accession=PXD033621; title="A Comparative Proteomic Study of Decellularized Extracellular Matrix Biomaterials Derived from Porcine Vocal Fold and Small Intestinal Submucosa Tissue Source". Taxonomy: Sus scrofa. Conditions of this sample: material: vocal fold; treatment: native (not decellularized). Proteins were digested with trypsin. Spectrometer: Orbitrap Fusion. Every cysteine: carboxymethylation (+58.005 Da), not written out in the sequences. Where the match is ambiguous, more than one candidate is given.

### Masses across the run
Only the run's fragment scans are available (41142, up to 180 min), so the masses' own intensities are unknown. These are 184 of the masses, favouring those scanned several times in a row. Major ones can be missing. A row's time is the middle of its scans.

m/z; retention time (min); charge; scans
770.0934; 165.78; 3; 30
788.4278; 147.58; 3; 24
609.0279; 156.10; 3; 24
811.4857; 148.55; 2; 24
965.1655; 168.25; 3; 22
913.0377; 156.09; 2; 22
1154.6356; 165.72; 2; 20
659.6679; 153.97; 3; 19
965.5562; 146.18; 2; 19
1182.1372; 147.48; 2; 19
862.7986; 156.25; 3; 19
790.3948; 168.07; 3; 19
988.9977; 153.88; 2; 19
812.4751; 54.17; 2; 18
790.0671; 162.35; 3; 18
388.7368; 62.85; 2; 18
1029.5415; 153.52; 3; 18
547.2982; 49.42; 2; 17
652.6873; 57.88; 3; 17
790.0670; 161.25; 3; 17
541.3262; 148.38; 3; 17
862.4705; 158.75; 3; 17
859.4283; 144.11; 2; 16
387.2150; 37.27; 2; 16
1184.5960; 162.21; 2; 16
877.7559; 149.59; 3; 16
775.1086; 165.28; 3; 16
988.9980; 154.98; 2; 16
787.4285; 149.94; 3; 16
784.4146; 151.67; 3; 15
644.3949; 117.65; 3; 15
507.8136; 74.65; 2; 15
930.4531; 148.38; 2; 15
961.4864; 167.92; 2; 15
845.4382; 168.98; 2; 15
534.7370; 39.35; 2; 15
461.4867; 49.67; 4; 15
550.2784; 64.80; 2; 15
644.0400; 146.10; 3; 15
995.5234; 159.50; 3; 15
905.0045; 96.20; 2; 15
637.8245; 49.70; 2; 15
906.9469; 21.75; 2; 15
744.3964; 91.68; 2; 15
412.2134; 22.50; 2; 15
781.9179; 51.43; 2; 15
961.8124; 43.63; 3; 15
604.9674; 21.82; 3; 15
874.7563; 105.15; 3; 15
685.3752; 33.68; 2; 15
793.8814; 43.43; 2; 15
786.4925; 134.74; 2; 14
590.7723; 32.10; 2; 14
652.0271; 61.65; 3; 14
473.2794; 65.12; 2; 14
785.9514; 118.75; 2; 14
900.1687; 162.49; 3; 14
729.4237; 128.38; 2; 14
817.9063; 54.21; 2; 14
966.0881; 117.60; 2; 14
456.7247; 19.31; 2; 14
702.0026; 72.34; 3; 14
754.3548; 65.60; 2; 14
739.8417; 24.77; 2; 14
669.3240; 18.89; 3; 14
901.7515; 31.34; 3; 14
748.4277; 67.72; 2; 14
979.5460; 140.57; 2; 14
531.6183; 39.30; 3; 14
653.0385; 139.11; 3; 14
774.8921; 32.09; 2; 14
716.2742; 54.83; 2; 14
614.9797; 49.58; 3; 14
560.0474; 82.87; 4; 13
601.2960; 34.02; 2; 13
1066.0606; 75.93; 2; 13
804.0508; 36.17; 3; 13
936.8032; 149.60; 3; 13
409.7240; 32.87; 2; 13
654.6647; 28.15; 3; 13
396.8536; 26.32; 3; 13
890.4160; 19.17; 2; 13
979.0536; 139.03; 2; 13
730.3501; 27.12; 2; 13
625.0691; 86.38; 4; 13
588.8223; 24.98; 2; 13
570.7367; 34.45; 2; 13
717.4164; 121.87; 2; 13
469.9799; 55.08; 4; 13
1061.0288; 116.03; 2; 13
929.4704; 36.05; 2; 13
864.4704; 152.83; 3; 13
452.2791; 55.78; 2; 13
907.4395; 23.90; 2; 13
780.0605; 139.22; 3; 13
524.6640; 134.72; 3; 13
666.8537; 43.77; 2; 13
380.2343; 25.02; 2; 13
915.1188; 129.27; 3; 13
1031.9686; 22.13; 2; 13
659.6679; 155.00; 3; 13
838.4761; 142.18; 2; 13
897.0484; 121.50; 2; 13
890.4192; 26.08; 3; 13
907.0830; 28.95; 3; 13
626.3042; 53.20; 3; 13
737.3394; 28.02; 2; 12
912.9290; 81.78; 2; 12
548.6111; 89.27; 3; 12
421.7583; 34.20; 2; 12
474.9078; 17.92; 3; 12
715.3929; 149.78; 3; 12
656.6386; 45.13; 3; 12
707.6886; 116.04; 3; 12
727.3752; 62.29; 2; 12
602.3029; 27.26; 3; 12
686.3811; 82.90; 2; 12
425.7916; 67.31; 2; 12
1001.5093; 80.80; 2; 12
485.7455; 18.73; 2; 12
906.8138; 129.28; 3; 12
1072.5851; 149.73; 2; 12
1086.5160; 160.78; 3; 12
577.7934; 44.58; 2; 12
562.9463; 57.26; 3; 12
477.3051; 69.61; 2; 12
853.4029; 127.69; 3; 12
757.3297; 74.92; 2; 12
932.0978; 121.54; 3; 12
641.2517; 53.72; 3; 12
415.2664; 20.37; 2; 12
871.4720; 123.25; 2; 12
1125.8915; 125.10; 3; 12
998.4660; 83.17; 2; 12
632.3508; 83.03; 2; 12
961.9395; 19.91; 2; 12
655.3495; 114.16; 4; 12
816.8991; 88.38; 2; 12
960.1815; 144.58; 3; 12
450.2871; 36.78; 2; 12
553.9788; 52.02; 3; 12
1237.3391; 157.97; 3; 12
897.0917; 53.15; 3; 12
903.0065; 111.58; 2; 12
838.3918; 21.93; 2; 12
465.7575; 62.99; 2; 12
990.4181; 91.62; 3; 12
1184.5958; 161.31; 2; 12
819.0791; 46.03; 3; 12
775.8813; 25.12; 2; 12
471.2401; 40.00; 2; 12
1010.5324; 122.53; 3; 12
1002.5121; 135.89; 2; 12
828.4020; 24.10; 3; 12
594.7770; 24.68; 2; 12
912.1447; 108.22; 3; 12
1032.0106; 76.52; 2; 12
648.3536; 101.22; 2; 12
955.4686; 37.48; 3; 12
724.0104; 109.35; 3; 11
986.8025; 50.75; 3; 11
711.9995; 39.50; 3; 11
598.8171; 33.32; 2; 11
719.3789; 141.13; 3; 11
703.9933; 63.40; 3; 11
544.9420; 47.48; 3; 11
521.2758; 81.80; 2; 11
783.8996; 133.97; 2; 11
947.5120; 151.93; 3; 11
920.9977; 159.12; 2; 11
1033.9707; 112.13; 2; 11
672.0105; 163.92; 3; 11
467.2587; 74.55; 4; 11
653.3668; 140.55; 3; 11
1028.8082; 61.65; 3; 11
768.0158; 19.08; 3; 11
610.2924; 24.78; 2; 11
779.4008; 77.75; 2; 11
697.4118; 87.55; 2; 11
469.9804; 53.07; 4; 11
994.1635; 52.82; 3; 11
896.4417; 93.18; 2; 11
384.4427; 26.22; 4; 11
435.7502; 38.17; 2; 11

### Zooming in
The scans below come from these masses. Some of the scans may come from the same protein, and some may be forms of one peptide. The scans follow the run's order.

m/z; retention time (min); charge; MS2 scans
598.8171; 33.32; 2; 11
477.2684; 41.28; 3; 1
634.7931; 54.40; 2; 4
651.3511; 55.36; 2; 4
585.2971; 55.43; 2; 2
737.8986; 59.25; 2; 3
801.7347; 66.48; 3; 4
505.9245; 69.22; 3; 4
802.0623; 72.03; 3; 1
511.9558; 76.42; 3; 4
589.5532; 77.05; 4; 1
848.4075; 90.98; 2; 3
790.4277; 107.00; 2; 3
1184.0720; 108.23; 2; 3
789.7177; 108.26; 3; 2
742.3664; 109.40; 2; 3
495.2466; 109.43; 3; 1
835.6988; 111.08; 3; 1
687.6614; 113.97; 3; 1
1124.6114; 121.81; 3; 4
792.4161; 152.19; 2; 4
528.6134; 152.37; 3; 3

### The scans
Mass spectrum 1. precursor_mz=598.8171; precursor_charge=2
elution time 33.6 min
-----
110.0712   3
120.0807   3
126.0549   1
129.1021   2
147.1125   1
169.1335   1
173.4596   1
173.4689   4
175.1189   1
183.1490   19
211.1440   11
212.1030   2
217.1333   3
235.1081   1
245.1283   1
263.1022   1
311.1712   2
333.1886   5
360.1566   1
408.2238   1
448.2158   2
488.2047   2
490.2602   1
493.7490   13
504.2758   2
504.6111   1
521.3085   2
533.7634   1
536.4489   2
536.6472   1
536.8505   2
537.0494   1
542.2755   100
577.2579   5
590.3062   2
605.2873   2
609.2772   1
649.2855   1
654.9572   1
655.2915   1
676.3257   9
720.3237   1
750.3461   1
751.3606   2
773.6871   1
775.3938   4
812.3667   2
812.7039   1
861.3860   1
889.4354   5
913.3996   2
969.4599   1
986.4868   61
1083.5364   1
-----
Peak identities:
- y1 +R, 175.1189
- y3 +SA, 333.1886
- y4 +D, 448.2158
- y5 +E, 577.2579
- y6 +V, 676.3257
- y7 +V, 775.3938
- y8 +N, 889.4354
- y9 +P, 986.4868
- y9++, 493.7490
- y10 +P, 1083.5364
- y10++, 542.2755
- b2 +LP, 211.1440
- b5 +PNV, 521.3085
- y9-NH3, 969.4599
- y10-NH3++, 533.7634
- a2, 183.1490
- precursor-NH3++, 590.3062
- internal-PN, 212.1030
- internal-PNV, 311.1712
- internal-PPNV, 408.2238
Assignment: LPPNVVEDSAR
Probability correct: 0.99

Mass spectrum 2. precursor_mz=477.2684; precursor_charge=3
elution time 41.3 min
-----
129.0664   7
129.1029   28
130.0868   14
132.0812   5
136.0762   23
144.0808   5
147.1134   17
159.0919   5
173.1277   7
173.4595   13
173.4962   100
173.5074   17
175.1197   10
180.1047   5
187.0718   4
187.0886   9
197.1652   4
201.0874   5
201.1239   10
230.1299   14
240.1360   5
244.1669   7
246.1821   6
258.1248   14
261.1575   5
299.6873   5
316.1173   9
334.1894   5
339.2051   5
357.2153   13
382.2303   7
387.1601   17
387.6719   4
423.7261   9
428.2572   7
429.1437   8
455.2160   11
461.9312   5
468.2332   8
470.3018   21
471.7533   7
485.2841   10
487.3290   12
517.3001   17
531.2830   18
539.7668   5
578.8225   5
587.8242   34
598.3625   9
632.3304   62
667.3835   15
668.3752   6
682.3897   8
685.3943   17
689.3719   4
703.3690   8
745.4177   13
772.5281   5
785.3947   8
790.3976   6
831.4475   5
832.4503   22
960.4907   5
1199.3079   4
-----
Peak identities:
- y1 +K, 147.1134
- y2 +V, 246.1821
- y5 +AEA, 517.3001
- y6 +D, 632.3304
- y7 +L, 745.4177
- y8 +S, 832.4503
- y9 +Q, 960.4907
- b3 +KEV, 357.2153
- b4 +L, 470.3018
- b5 +Q, 598.3625
- b5++, 299.6873
- b6 +S, 685.3943
- y1-H2O, 129.1029
- y1-NH3, 130.0868
- y4-H2O, 428.2572
- y9-H2O++, 471.7533
- b2-H2O, 240.1360
- b3-H2O, 339.2051
- b6-H2O, 667.3835
- b6-NH3, 668.3752
- b6-H2O++, 334.1894
- internal-DAE, 316.1173
Assignment: KEVLQSLDAEAVK
Probability correct: 0.99

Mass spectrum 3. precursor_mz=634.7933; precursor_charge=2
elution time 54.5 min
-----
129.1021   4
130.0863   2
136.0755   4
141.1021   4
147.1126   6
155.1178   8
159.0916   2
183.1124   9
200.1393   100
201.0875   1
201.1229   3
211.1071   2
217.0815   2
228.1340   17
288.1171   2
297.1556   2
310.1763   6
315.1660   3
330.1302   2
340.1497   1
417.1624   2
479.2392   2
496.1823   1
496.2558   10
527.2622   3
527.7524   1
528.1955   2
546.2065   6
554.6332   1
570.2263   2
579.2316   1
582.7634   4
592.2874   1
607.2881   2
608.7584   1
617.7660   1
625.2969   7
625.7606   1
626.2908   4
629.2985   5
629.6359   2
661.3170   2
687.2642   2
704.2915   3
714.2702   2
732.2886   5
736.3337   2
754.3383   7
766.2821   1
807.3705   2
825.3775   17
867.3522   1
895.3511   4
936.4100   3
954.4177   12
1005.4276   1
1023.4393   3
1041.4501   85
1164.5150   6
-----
Peak identities:
- y1 +K, 147.1126
- y2 +Y, 310.1763
- y3 +W, 496.2558
- y4 +E, 625.2969
- y5 +E, 754.3383
- y6 +A, 825.3775
- y7 +E, 954.4177
- y8 +S, 1041.4501
- b2 +NI, 228.1340
- b3 +S, 315.1660
- y1-H2O, 129.1021
- y1-NH3, 130.0863
- y4-H2O, 607.2881
- y5-H2O, 736.3337
- y6-H2O, 807.3705
- y7-H2O, 936.4100
- y8-H2O, 1023.4393
- b2-NH3, 211.1071
- b3-H2O, 297.1556
- a2, 200.1393
- internal-IS-H2O, 183.1124
- internal-EA, 201.0875
- internal-IS, 201.1229
- internal-SE, 217.0815
- internal-SEA, 288.1171
- internal-EAE, 330.1302
- internal-SEAE, 417.1624
- imm Y, 136.0755
- imm W, 159.0916
Assignment: NISEAEEWYK
Probability correct: 0.99

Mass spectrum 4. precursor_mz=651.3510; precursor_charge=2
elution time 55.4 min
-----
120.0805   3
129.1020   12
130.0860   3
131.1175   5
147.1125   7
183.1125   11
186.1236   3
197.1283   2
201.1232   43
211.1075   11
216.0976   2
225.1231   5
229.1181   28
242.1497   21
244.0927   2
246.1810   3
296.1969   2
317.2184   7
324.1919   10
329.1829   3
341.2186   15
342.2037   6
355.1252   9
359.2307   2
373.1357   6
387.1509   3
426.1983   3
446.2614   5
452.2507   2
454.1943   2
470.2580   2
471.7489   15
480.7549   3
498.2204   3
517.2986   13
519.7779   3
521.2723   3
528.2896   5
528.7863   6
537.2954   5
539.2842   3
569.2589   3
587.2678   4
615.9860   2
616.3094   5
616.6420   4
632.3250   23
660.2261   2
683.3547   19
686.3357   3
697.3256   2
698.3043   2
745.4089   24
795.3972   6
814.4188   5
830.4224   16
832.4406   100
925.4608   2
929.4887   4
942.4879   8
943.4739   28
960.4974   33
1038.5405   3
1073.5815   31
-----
Relative to scan 2, the neutral mass is about 128.10 Da lighter. Recurring here: scan 2's y1, y2, y5, y6, y7, y8 and y9. Shifted by that mass: scan 2's b3 to 229.1181 (b2 here), b4 to 342.2037 (b3 here), b5 to 470.2580 (b4 here).
Peak identities:
- y1 +K, 147.1125
- y2 +V, 246.1810
- y3 +A, 317.2184
- y4 +E, 446.2614
- y5 +A, 517.2986
- y6 +D, 632.3250
- y7 +L, 745.4089
- y8 +S, 832.4406
- y9 +Q, 960.4974
- y9++, 480.7549
- y10 +L, 1073.5815
- y10++, 537.2954
- b2 +EV, 229.1181
- b3 +L, 342.2037
- b4 +Q, 470.2580
- y1-H2O, 129.1020
- y1-NH3, 130.0860
- y9-H2O, 942.4879
- y9-NH3, 943.4739
- y9-H2O++, 471.7489
- y10-H2O++, 528.2896
- y10-NH3++, 528.7863
- b2-H2O, 211.1075
- b3-H2O, 324.1919
- b4-H2O, 452.2507
- b5-H2O, 539.2842
- a2, 201.1232
- internal-QS, 216.0976
- internal-LQ, 242.1497
- internal-LQS, 329.1829
- internal-DAEA, 387.1509
Assignment: EVLQSLDAEAVK
Probability correct: 0.99
Probably mixed in: EDQVFPMNPPK, charge 2, m/z 651.31; its peaks: y3 341.2186, b3 373.1357, y6 683.3547, y7 830.4224, y8 929.4887

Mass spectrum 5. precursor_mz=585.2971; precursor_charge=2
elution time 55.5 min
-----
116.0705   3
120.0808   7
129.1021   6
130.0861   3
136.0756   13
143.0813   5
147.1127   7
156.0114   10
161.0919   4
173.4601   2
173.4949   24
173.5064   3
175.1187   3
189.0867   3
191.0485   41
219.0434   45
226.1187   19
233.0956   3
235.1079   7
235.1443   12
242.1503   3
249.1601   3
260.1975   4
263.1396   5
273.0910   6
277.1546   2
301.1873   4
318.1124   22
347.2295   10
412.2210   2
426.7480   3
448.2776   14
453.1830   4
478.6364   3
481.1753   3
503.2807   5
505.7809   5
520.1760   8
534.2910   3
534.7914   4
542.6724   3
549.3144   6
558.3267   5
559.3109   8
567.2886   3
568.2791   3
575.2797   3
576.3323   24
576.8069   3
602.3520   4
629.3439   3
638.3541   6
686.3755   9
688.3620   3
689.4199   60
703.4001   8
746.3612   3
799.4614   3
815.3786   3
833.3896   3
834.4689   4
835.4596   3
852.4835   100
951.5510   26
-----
Peak identities:
- y1 +K, 147.1127
- y2 +L, 260.1975
- y3 +S, 347.2295
- y4 +T, 448.2776
- y5 +Q, 576.3323
- y6 +L, 689.4199
- y7 +Y, 852.4835
- y7++, 426.7480
- y8 +V, 951.5510
- b2 +GC, 219.0434
- b3 +V, 318.1124
- b4 +Y, 481.1753
- y1-H2O, 129.1021
- y1-NH3, 130.0861
- y5-H2O, 558.3267
- y5-NH3, 559.3109
- y7-H2O, 834.4689
- y7-NH3, 835.4596
- a2, 191.0485
- a4, 453.1830
- internal-TS-CO, 161.0919
- internal-TS, 189.0867
- internal-VY-CO, 235.1443
- internal-LQ, 242.1503
- internal-YL-CO, 249.1601
- internal-VY, 263.1396
- internal-YL, 277.1546
- imm Y, 136.0756
Assignment: GCVYLQTSLK
Probability correct: 0.99

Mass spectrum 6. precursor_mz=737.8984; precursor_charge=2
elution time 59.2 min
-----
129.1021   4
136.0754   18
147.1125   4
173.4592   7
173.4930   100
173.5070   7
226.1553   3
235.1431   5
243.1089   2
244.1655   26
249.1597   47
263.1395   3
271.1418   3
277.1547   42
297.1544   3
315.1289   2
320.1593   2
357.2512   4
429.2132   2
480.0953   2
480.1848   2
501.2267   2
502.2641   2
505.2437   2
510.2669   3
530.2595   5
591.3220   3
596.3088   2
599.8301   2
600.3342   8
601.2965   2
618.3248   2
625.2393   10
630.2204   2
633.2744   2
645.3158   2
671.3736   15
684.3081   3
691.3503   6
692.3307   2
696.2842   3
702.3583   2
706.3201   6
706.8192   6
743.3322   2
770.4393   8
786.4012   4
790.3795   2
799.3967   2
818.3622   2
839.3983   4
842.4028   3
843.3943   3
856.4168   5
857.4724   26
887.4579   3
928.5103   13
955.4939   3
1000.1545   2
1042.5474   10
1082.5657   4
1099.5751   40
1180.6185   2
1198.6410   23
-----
Peak identities:
- y1 +K, 147.1125
- y2 +P, 244.1655
- y3 +I, 357.2512
- y5 +QD, 600.3342
- y6 +A, 671.3736
- y7 +V, 770.4393
- y8 +S, 857.4724
- y9 +A, 928.5103
- y10 +N, 1042.5474
- y11 +G, 1099.5751
- y12 +V, 1198.6410
- y12++, 599.8301
- b2 +IY, 277.1547
- b6, 618.3248
- y1-H2O, 129.1021
- y2-H2O, 226.1553
- b5-NH3, 530.2595
- b6-NH3, 601.2965
- a2, 249.1597
- internal-YV-CO, 235.1431
- internal-GNA, 243.1089
- internal-YV, 263.1395
- internal-VGN, 271.1418
- internal-AQD, 315.1289
- internal-YVG, 320.1593
- imm Y, 136.0754
Assignment: IYVGNASVAQDIPK
Probability correct: 0.99

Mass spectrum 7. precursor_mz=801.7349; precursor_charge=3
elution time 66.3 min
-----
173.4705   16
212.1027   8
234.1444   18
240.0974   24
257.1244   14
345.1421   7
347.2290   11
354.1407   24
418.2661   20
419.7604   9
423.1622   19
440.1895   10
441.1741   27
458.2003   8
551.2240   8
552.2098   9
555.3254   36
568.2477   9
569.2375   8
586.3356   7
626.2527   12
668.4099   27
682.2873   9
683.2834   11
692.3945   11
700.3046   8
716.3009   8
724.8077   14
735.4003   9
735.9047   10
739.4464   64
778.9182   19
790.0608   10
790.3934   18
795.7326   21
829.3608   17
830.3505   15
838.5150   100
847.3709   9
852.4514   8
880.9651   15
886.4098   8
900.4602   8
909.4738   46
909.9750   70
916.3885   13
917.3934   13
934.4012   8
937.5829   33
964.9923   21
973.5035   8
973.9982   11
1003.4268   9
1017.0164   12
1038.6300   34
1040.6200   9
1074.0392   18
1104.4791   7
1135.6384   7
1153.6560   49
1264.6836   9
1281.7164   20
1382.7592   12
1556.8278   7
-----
Peak identities:
- y2 +SK, 234.1444
- y3 +L, 347.2290
- y4 +A, 418.2661
- y5 +H, 555.3254
- y6 +L, 668.4099
- y7 +A, 739.4464
- y8 +V, 838.5150
- y8++, 419.7604
- y9 +V, 937.5829
- y10 +T, 1038.6300
- y11 +D, 1153.6560
- y12 +Q, 1281.7164
- y13 +T, 1382.7592
- y14++ +S, 735.4003
- y15 +S, 1556.8278
- y15++, 778.9182
- y16++ +F, 852.4514
- y17++ +G, 880.9651
- y18++ +G, 909.4738
- y19++ +Q, 973.5035
- y20++ +S, 1017.0164
- y21++ +N, 1074.0392
- b2 +QQ, 257.1244
- b4 +NS, 458.2003
- b7 +QGG, 700.3046
- b8 +F, 847.3709
- b9 +S, 934.4012
- y11-H2O, 1135.6384
- y12-NH3, 1264.6836
- y18-H2O++, 900.4602
- y19-NH3++, 964.9923
- b2-NH3, 240.0974
- b3-NH3, 354.1407
- b4-H2O, 440.1895
- b4-NH3, 441.1741
- b5-H2O, 568.2477
- b5-NH3, 569.2375
- b6-NH3, 626.2527
- b7-H2O, 682.2873
- b8-H2O, 829.3608
- b8-NH3, 830.3505
- b9-H2O, 916.3885
- b10-H2O, 1003.4268
- b11-H2O, 1104.4791
- precursor-H2O+++, 795.7326
- internal-TQD, 345.1421
- y14++ isotope, 735.9047
- y18++ isotope, 909.9750
- b9-H2O isotope, 917.3934
- y19++ isotope, 973.9982
Assignment: QQNSQGGFSSTQDTVVALHALSK
Probability correct: 0.99

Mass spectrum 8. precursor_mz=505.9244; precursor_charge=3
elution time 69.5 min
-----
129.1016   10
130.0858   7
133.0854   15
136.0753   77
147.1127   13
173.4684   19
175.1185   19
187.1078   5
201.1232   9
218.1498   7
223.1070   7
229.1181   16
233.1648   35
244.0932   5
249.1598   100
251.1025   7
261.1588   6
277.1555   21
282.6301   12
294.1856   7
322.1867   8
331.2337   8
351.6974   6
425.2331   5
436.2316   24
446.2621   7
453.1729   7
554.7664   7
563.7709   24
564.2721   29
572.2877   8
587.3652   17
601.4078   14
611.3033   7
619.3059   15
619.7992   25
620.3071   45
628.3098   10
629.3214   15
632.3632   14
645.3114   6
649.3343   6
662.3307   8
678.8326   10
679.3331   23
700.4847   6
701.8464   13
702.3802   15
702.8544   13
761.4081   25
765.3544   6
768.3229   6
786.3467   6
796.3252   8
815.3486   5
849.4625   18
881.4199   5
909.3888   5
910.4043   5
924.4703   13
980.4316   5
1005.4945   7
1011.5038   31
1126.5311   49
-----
Peak identities:
- y1 +R, 175.1185
- y5, 587.3652
- y5++, 294.1856
- y6 +D, 702.3802
- y6++, 351.6974
- y7 +F, 849.4625
- y7++, 425.2331
- y9++ +DY, 564.2721
- y10++ +Q, 628.3098
- b2 +FL, 261.1588
- y10-H2O++, 619.3059
- y10-NH3++, 619.7992
- b11-H2O++, 662.3307
- a2, 233.1648
- imm Y, 136.0753
Assignment: FLQDYFDGNLKR
Probability correct: 0.99

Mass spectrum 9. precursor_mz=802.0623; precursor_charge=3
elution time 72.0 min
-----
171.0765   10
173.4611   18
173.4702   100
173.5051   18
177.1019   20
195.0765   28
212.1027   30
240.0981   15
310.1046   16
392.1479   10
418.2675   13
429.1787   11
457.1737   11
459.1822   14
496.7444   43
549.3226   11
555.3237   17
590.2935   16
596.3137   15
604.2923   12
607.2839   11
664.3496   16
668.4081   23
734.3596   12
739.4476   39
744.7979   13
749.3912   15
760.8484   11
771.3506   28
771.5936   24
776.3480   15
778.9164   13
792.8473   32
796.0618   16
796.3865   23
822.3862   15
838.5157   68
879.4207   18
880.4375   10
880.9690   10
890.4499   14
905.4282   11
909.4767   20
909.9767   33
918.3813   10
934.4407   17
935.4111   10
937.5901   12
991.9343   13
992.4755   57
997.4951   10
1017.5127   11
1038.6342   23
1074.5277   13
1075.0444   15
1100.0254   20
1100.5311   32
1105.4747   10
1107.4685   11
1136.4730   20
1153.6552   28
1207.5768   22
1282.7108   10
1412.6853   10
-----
Compared with scan 7, the neutral mass is about 0.98 Da heavier. Shared peaks include that scan's y7, y8, y9, y10, y11, y15++, y17++ and y18++. Moved by the same mass, divided by the ion's charge: that scan's b4 to 459.1822, y21++ to 1074.5277.
Peak identities:
- y4, 418.2675
- y5 +H, 555.3237
- y6 +L, 668.4081
- y7 +A, 739.4476
- y8 +V, 838.5157
- y9 +V, 937.5901
- y10 +T, 1038.6342
- y11 +D, 1153.6552
- y15++, 778.9164
- y17++ +GF, 880.9690
- y18++ +G, 909.4767
- y21++ +N(deam)SQ, 1074.5277
- b4, 459.1822
- b2-NH3, 240.0981
- b11-H2O, 1105.4747
- precursor-H2O+++, 796.0618
- precursor-NH3+++, 796.3865
- y18++ isotope, 909.9767
Assignment: QQN(deam)SQGGFSSTQDTVVALHALSK
Probability correct: 0.65
Other candidates: QQNSQ(deam)GGFSSTQDTVVALHALSK, 0.25; Q(deam)QNSQGGFSSTQDTVVALHALSK, 0.05
The site of the modification is ambiguous.

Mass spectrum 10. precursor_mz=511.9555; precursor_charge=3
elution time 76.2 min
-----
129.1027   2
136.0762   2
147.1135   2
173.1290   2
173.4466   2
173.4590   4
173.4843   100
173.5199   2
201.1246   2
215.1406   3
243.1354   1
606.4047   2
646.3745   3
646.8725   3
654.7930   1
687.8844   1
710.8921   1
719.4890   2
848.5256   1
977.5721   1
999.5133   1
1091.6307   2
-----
Peak identities:
- y1 +K, 147.1135
- y5, 606.4047
- y6 +I, 719.4890
- y7 +E, 848.5256
- y8 +E, 977.5721
- y9 +N, 1091.6307
- y11++ +SL, 646.3745
- y12++ +E, 710.8921
- b2 +IE, 243.1354
- b9, 999.5133
- y1-H2O, 129.1027
- a2, 215.1406
- y11++ isotope, 646.8725
Assignment: IESLNEEIAFLKK
Probability correct: 0.45
Other candidates: IESLNEELAFLKK, 0.45
Leucine and isoleucine cannot be told apart here.

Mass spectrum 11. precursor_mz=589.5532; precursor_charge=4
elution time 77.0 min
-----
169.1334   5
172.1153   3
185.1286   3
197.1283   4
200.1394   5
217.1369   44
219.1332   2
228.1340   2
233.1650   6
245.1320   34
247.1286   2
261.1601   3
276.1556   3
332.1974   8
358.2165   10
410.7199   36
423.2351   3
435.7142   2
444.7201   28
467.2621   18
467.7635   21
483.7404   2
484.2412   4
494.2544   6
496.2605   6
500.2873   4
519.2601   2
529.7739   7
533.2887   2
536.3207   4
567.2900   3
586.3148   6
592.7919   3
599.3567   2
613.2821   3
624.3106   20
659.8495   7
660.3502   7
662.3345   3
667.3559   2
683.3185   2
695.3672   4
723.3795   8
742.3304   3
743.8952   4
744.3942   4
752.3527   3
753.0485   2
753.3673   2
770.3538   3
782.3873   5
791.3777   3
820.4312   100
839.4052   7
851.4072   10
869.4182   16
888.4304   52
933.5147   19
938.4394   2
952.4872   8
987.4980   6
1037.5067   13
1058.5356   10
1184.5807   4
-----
Peak identities:
- y2 +EK, 276.1556
- y4 +KE, 533.2887
- y5 +E, 662.3345
- y6 +E, 791.3777
- y7 +P, 888.4304
- y7++, 444.7201
- y8 +V, 987.4980
- y8++, 494.2544
- y9 +A, 1058.5356
- y9++, 529.7739
- y10++ +L, 586.3148
- y11++ +F, 659.8495
- y12++ +A, 695.3672
- y13++ +P, 743.8952
- y13+++, 496.2605
- b4, 423.2351
- b5 +L, 536.3207
- b6 +M, 667.3559
- b7 +D, 782.3873
- b8 +S, 869.4182
- b9++ +P, 483.7404
- b10 +A, 1037.5067
- b10++, 519.2601
- b11 +F, 1184.5807
- b11++, 592.7919
- y7-H2O++, 435.7142
- b8-H2O, 851.4072
- internal-AFL, 332.1974
- internal-PEEK, 484.2412
- internal-PAFLA, 500.2873
- internal-PAFLAV, 599.3567
- internal-PEEKE, 613.2821
- internal-PEEKEE, 742.3304
- y11++ isotope, 660.3502
- y13++ isotope, 744.3942
Assignment: VSVHLMDSPAFLAVPEEKEEK
Probability correct: 0.99

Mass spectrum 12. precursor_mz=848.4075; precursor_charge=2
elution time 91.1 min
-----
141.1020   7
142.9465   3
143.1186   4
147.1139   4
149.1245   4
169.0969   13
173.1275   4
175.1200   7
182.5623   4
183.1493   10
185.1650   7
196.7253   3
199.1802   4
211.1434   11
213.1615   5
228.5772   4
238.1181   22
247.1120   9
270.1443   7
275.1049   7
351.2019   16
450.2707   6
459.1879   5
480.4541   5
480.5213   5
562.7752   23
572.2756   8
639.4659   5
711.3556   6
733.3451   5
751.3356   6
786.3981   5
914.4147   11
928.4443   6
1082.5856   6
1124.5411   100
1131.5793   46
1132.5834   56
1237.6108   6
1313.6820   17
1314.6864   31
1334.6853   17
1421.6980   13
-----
Peak identities:
- y1 +R, 175.1200
- y6, 751.3356
- y7 +Y, 914.4147
- y9 +PL, 1124.5411
- y9++, 562.7752
- y10 +L, 1237.6108
- y11 +P, 1334.6853
- y12 +S, 1421.6980
- y12++, 711.3556
- b2 +IC, 275.1049
- b4 +SP, 459.1879
- b5 +L, 572.2756
- a2, 247.1120
- internal-PL-CO, 183.1493
- internal-PL, 211.1434
Assignment: ICSPLPLYEMQTSR
Probability correct: 0.99

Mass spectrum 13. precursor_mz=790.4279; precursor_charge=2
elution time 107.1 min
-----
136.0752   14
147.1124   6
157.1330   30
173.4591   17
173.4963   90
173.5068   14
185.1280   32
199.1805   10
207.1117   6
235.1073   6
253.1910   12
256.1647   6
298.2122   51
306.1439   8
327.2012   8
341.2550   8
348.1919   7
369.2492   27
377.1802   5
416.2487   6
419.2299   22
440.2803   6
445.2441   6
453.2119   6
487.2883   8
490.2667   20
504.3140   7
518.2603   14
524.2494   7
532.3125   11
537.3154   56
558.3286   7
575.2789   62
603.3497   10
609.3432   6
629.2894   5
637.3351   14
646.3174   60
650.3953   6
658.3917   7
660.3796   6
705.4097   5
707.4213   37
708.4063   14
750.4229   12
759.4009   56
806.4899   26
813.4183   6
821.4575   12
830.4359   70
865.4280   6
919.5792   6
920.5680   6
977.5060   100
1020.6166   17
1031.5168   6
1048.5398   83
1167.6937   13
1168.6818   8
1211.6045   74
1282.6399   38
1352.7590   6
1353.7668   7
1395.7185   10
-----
Peak identities:
- y1 +K, 147.1124
- y4 +NQE, 518.2603
- y5 +G, 575.2789
- y6 +A, 646.3174
- y7 +L, 759.4009
- y8 +A, 830.4359
- y9 +F, 977.5060
- y10 +A, 1048.5398
- y11 +Y, 1211.6045
- y12 +A, 1282.6399
- y13 +L, 1395.7185
- b2 +AL, 185.1280
- b3 +L, 298.2122
- b4 +A, 369.2492
- b5 +Y, 532.3125
- b6 +A, 603.3497
- b7 +F, 750.4229
- b8 +A, 821.4575
- y6-NH3, 629.2894
- y10-NH3, 1031.5168
- a2, 157.1330
- a4, 341.2550
- a5, 504.3140
- internal-AY-CO, 207.1117
- internal-AY, 235.1073
- internal-ALA, 256.1647
- internal-AYA, 306.1439
- internal-LAY, 348.1919
- internal-LAYA, 419.2299
- internal-AYAF, 453.2119
- imm Y, 136.0752
Assignment: ALLAYAFALAGNQEK
Probability correct: 0.99
Probably mixed in: LLGQFTLVGIPPAPR, charge 2, m/z 789.97; its peaks: y5 537.3154, y6 650.3953, y7 707.4213, y8 806.4899, y10 1020.6166, y11 1167.6937, y13 1352.7590

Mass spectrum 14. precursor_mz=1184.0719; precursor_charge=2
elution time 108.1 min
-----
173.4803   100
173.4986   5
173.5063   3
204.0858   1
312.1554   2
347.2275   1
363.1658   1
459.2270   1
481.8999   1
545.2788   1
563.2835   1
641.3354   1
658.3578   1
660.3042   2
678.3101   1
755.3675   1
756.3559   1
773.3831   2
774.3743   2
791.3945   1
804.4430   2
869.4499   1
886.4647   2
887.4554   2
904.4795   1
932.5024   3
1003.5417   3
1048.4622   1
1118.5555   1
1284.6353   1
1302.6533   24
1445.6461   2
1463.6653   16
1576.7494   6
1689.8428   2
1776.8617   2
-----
Peak identities:
- y3 +SLK, 347.2275
- y7, 804.4430
- y9 +GA, 932.5024
- y10 +A, 1003.5417
- y11 +D, 1118.5555
- y13 +PS, 1302.6533
- y14 +C, 1463.6653
- y15 +L, 1576.7494
- y16 +L, 1689.8428
- y17 +S, 1776.8617
- b6, 678.3101
- b7 +L, 791.3945
- b8 +L, 904.4795
- y13-H2O, 1284.6353
- y14-H2O, 1445.6461
- b3-H2O, 312.1554
- b4-H2O, 459.2270
- b6-H2O, 660.3042
- b7-H2O, 773.3831
- b7-NH3, 774.3743
- b8-H2O, 886.4647
- b8-NH3, 887.4554
- b9-NH3, 1048.4622
- internal-TFN, 363.1658
Assignment: EVTFNSLLCPSDAGASEQLSLK
Probability correct: 0.90

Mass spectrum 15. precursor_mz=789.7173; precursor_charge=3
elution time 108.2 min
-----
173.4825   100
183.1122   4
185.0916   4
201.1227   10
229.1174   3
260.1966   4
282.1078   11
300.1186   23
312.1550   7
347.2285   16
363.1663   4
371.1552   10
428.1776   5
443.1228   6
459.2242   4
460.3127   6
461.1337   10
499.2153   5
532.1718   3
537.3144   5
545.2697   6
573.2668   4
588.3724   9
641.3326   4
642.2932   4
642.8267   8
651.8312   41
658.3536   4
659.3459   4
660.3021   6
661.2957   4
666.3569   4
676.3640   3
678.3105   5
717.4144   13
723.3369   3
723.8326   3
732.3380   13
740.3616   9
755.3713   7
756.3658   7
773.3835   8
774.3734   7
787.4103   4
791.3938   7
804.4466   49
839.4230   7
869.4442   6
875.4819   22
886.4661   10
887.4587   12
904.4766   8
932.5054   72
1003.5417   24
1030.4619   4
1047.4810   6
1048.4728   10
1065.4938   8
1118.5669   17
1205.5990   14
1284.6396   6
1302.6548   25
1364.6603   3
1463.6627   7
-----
The same neutral mass as scan 14, at another charge and at about the same time. The peaks in common include scan 14's b8, y3, y7, y9, y10, y11, y13 and y14.
Peak identities:
- y2 +LK, 260.1966
- y3 +S, 347.2285
- y4 +L, 460.3127
- y5 +Q, 588.3724
- y6 +E, 717.4144
- y7 +S, 804.4466
- y8 +A, 875.4819
- y9 +G, 932.5054
- y10 +A, 1003.5417
- y11 +D, 1118.5669
- y12 +S, 1205.5990
- y13 +P, 1302.6548
- y13++, 651.8312
- y14 +C, 1463.6627
- y14++, 732.3380
- b2 +EV, 229.1174
- b6, 678.3105
- b7 +L, 791.3938
- b8 +L, 904.4766
- b9 +C, 1065.4938
- y13-H2O, 1284.6396
- y13-H2O++, 642.8267
- y14-H2O++, 723.3369
- b3-H2O, 312.1550
- b4-H2O, 459.2242
- b5-H2O, 573.2668
- b6-H2O, 660.3021
- b7-H2O, 773.3835
- b7-NH3, 774.3734
- b8-H2O, 886.4661
- b8-NH3, 887.4587
- b9-H2O, 1047.4810
- b9-NH3, 1048.4728
- a2, 201.1227
- internal-PS, 185.0916
- internal-PSD-H2O, 282.1078
- internal-PSD, 300.1186
- internal-TFN, 363.1663
- internal-PSDA, 371.1552
- internal-PSDAG, 428.1776
- internal-CPSD, 461.1337
- internal-PSDAGA, 499.2153
- y14-H2O++ isotope, 723.8326
Assignment: EVTFNSLLCPSDAGASEQLSLK
Probability correct: 0.99

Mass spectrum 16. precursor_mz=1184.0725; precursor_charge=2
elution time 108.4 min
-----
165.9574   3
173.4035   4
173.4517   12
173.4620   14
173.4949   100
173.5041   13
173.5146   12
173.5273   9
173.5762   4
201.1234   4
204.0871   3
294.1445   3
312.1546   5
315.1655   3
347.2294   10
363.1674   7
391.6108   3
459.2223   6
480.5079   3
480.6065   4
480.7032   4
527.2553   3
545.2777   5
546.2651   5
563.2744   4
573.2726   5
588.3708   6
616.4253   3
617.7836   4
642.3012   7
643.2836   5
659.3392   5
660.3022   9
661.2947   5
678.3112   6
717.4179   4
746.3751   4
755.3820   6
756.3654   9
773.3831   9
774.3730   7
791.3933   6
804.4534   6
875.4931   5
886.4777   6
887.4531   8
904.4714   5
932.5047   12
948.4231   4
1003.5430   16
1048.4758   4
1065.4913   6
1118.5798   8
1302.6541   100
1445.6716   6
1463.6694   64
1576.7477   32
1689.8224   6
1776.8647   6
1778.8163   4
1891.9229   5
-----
Same neutral mass as scan 15, at another charge and at about the same time. The peaks in common include scan 15's y6, y7, y8, y9, y10, y11, y13 and y14.
Peak identities:
- y3 +SLK, 347.2294
- y5 +QL, 588.3708
- y6 +E, 717.4179
- y7 +S, 804.4534
- y8 +A, 875.4931
- y9 +G, 932.5047
- y10 +A, 1003.5430
- y11 +D, 1118.5798
- y13 +PS, 1302.6541
- y14 +C, 1463.6694
- y15 +L, 1576.7477
- y16 +L, 1689.8224
- y17 +S, 1776.8647
- b6, 678.3112
- b7 +L, 791.3933
- b8 +L, 904.4714
- b9 +C, 1065.4913
- y14-H2O, 1445.6716
- b3-H2O, 312.1546
- b4-H2O, 459.2223
- b5-H2O, 573.2726
- b6-H2O, 660.3022
- b7-H2O, 773.3831
- b7-NH3, 774.3730
- b8-H2O, 886.4777
- b8-NH3, 887.4531
- b9-NH3, 1048.4758
- a2, 201.1234
- internal-NSL, 315.1655
- internal-TFN, 363.1674
Assignment: EVTFNSLLCPSDAGASEQLSLK
Probability correct: 0.99

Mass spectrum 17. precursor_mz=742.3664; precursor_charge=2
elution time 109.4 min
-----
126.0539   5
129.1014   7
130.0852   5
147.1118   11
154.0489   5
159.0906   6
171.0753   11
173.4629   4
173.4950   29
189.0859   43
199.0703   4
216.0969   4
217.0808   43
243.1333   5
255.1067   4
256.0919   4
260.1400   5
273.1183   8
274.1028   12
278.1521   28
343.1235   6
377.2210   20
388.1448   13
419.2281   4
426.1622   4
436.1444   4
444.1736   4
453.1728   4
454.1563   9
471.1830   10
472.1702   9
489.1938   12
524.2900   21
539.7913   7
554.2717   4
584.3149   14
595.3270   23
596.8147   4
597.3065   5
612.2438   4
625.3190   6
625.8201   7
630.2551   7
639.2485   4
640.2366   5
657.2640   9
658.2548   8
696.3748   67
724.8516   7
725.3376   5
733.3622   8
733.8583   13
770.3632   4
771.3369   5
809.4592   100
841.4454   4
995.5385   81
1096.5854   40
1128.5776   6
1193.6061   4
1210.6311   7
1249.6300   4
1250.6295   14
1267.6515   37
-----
Peak identities:
- y1 +K, 147.1118
- y2 +M, 278.1521
- y3 +V, 377.2210
- y4 +F, 524.2900
- y5 +A, 595.3270
- y6 +T, 696.3748
- y7 +L, 809.4592
- y8 +W, 995.5385
- y9 +T, 1096.5854
- y10 +N, 1210.6311
- y11 +G, 1267.6515
- b2 +SE, 217.0808
- b3 +G, 274.1028
- b4 +N, 388.1448
- b5 +T, 489.1938
- y1-H2O, 129.1014
- y1-NH3, 130.0852
- y9-H2O++, 539.7913
- y10-NH3, 1193.6061
- y10-H2O++, 596.8147
- y10-NH3++, 597.3065
- y11-H2O, 1249.6300
- y11-NH3, 1250.6295
- y11-H2O++, 625.3190
- y11-NH3++, 625.8201
- b2-H2O, 199.0703
- b3-H2O, 256.0919
- b5-H2O, 471.1830
- b5-NH3, 472.1702
- b6-H2O, 657.2640
- b7-NH3, 771.3369
- a2, 189.0859
- precursor-H2O++, 733.3622
- precursor-NH3++, 733.8583
- internal-NT, 216.0969
- internal-GNT-H2O, 255.1067
- internal-GNT, 273.1183
- internal-TAFV, 419.2281
- imm W, 159.0906
Assignment: SEGNTWLTAFVMK
Probability correct: 0.99

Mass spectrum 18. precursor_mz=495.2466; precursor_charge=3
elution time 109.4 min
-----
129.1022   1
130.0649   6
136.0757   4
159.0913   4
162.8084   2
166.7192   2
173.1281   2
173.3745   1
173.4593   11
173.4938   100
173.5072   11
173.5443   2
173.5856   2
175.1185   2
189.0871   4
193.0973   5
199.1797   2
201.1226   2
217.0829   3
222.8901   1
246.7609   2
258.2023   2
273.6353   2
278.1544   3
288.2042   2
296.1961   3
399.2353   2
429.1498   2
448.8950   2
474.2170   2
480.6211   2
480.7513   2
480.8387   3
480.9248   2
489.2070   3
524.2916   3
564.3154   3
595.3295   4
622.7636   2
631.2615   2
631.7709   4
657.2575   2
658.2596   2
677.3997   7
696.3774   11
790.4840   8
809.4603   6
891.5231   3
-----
The same neutral mass as scan 17, in a different charge state and at about the same time. Recurring here: that scan's b2, y2, y4, y5, y6 and y7.
Peak identities:
- y2 +MK, 278.1544
- y4 +FV, 524.2916
- y5 +A, 595.3295
- y6 +T, 696.3774
- y7 +L, 809.4603
- b2 +SE, 217.0829
- y1-H2O, 129.1022
- a2, 189.0871
- imm W, 159.0913
Assignment: SEGNTWLTAFVMK
Probability correct: 0.99

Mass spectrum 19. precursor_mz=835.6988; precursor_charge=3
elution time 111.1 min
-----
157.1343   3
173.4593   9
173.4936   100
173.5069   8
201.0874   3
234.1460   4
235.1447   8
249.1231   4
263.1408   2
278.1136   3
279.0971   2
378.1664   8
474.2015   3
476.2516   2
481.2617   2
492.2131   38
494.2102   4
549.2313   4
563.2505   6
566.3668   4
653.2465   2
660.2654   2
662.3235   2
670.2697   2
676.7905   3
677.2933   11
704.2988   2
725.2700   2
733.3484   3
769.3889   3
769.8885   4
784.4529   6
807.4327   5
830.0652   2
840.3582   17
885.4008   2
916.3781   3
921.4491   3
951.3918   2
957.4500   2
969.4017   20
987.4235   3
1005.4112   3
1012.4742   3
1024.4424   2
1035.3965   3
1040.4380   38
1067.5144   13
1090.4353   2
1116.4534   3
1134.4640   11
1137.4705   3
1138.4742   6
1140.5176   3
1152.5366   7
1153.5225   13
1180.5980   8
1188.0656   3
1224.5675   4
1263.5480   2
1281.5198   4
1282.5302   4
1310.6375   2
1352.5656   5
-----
Peak identities:
- y2 +SK, 234.1460
- y4 +PC, 492.2131
- y5 +A, 563.2505
- y6 +N, 677.2933
- y7 +Y, 840.3582
- y8 +E, 969.4017
- y9 +A, 1040.4380
- y10 +I, 1153.5225
- y11 +A, 1224.5675
- b2 +VY, 263.1408
- b3 +D, 378.1664
- b5 +YY, 704.2988
- b9, 1134.4640
- b11 +FA, 1352.5656
- y4-H2O, 474.2015
- y6-NH3, 660.2654
- y8-H2O, 951.3918
- b7-H2O, 916.3781
- b9-H2O, 1116.4534
- a2, 235.1447
- internal-AE, 201.0874
- internal-YN, 278.1136
- internal-YD, 279.0971
Assignment: VYDYYETAEFAIAEYNAPCSK
Probability correct: 0.99

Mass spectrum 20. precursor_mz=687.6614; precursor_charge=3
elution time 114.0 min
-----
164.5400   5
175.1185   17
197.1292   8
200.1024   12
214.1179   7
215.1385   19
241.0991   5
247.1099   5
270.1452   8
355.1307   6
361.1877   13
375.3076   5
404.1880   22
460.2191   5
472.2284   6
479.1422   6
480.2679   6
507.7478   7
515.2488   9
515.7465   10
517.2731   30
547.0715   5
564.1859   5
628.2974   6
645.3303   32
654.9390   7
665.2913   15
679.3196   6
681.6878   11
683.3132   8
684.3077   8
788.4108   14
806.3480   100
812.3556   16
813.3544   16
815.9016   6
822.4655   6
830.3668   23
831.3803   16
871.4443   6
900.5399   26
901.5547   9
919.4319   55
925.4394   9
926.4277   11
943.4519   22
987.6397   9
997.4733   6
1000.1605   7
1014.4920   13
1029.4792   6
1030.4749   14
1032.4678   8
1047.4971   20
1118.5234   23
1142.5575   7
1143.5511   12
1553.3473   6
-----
Peak identities:
- y1 +R, 175.1185
- y3 +ND, 404.1880
- y4 +L, 517.2731
- y5 +Q, 645.3303
- y6 +C, 806.3480
- y7 +L, 919.4319
- y7++, 460.2191
- y8 +Q, 1047.4971
- y9 +A, 1118.5234
- b8, 830.3668
- b9 +L, 943.4519
- b10 +A, 1014.4920
- b11 +Q, 1142.5575
- y5-NH3, 628.2974
- y8-H2O, 1029.4792
- y8-NH3, 1030.4749
- y8-H2O++, 515.2488
- b7-H2O, 665.2913
- b8-H2O, 812.3556
- b9-H2O, 925.4394
- b9-NH3, 926.4277
- b10-NH3, 997.4733
- a2, 215.1385
- internal-AQ, 200.1024
- y8-H2O++ isotope, 515.7465
- b8-H2O isotope, 813.3544
Assignment: EIGPNDGFLAQLCQLNDR
Probability correct: 0.99

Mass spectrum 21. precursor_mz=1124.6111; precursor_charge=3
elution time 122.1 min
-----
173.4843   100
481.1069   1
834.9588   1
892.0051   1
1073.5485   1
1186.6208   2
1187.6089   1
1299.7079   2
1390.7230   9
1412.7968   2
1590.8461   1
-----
Peak identities:
- y14, 1390.7230
- y16 +SL, 1590.8461
- b9, 1073.5485
- b10 +L, 1186.6208
- b11 +L, 1299.7079
- b12 +L, 1412.7968
- b14++ +QQ, 834.9588
Assignment: KFQVNNDNLLLLQQISLPAVPGEYSITATGK
Probability correct: 0.60

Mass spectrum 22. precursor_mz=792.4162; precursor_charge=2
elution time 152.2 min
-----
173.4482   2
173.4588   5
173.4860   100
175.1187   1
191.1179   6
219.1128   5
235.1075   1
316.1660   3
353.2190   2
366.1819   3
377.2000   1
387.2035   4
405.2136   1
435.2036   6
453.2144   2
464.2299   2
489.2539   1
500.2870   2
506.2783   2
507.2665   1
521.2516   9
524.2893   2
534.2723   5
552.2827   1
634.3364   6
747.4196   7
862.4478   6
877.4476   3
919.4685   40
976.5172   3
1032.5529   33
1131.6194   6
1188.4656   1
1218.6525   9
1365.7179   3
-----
Peak identities:
- y1 +R, 175.1187
- y3 +AM, 377.2000
- y4 +S, 464.2299
- y5 +G, 521.2516
- y6 +L, 634.3364
- y7 +L, 747.4196
- y8 +D, 862.4478
- y9 +G, 919.4685
- y10 +L, 1032.5529
- y11 +V, 1131.6194
- y12 +S, 1218.6525
- y13 +F, 1365.7179
- b2 +AF, 219.1128
- b3 +F, 366.1819
- b4 +S, 453.2144
- b5 +V, 552.2827
- b4-H2O, 435.2036
- b5-H2O, 534.2723
- a2, 191.1179
- a5, 524.2893
- internal-FS, 235.1075
Assignment: AFFSVLGDLLGSAMR
Probability correct: 0.99

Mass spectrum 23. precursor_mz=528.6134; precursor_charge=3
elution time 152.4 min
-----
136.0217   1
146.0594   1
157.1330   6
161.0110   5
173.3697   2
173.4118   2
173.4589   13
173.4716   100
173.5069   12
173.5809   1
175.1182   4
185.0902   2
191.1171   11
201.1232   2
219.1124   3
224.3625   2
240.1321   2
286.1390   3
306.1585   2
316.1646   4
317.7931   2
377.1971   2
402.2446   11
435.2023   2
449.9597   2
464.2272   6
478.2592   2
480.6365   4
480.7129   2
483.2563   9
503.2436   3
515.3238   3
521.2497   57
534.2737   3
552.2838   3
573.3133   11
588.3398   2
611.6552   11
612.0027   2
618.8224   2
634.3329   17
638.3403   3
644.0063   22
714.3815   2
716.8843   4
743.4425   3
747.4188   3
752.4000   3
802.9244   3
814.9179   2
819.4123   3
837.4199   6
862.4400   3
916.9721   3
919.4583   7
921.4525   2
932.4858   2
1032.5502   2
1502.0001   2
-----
Same neutral mass as scan 22, in a different charge state and at about the same time. Shared peaks include that scan's y3, y4, y5, y6, y7, y8, y9 and y10.
Peak identities:
- y1 +R, 175.1182
- y2 +M, 306.1585
- y3 +A, 377.1971
- y4 +S, 464.2272
- y5 +G, 521.2497
- y6 +L, 634.3329
- y7 +L, 747.4188
- y8 +D, 862.4400
- y9 +G, 919.4583
- y10 +L, 1032.5502
- b2 +AF, 219.1124
- b5 +FSV, 552.2838
- b8 +LGD, 837.4199
- y5-H2O, 503.2436
- b4-H2O, 435.2023
- b5-H2O, 534.2737
- b8-H2O, 819.4123
- b9-H2O, 932.4858
- a2, 191.1171
- internal-LGD, 286.1390
Assignment: AFFSVLGDLLGSAMR
Probability correct: 0.99

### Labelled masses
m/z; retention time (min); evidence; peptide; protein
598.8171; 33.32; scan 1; LPPNVVEDSAR; A2M
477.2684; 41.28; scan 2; KEVLQSLDAEAVK; A2M
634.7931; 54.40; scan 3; NISEAEEWYK; DES
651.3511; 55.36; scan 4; EVLQSLDAEAVK; A2M
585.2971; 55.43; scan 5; GCVYLQTSLK; A2M
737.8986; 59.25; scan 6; IYVGNASVAQDIPK; DUSP3
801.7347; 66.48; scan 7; QQNSQGGFSSTQDTVVALHALSK; A2M
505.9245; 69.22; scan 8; FLQDYFDGNLKR; grp-58
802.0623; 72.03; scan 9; QQN(deam)SQGGFSSTQDTVVALHALSK (site uncertain); A2M
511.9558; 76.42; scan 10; IESLNEEIAFLKK (I or L uncertain); DES
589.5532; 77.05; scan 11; VSVHLMDSPAFLAVPEEKEEK; A2M
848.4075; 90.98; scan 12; ICSPLPLYEMQTSR; A2M
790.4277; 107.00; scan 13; ALLAYAFALAGNQEK; A2M
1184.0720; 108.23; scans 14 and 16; EVTFNSLLCPSDAGASEQLSLK; A2M
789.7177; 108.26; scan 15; EVTFNSLLCPSDAGASEQLSLK; A2M
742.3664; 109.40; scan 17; SEGNTWLTAFVMK; A2M
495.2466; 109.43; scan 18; SEGNTWLTAFVMK; A2M
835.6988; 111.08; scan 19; VYDYYETAEFAIAEYNAPCSK; A2M
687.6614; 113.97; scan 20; EIGPNDGFLAQLCQLNDR; DUSP3
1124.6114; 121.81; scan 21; KFQVNNDNLLLLQQISLPAVPGEYSITATGK (uncertain); A2M, if the peptide is right
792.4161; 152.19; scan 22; AFFSVLGDLLGSAMR; A2M
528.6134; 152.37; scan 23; AFFSVLGDLLGSAMR; A2M

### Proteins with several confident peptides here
- Scans 1, 2, 4, 5, 7, 9, 11, 12, 13, 14, 15, 16, 17, 18, 19, 22 and 23: 12 peptides of Alpha-2-macroglobulin (A2M, A0A8D1N1B1). These scans cover residues 738-751, 877-897, 966-1013, 1088-1100, 1201-1215, 1217-1229, 1294-1316, 1373-1382 and 1501-1521 of its 1526 residues. Scan 21 may belong here too.
- Scans 3 and 10: 2 peptides of Desmin (DES, P02540). These scans cover residues 230-242 and 289-298 of its 471 residues.
- Scans 6 and 20: 2 peptides of Dual specificity protein phosphatase (DUSP3, A0A4X1TQI1). These scans cover residues 37-50 and 159-176 of its 185 residues.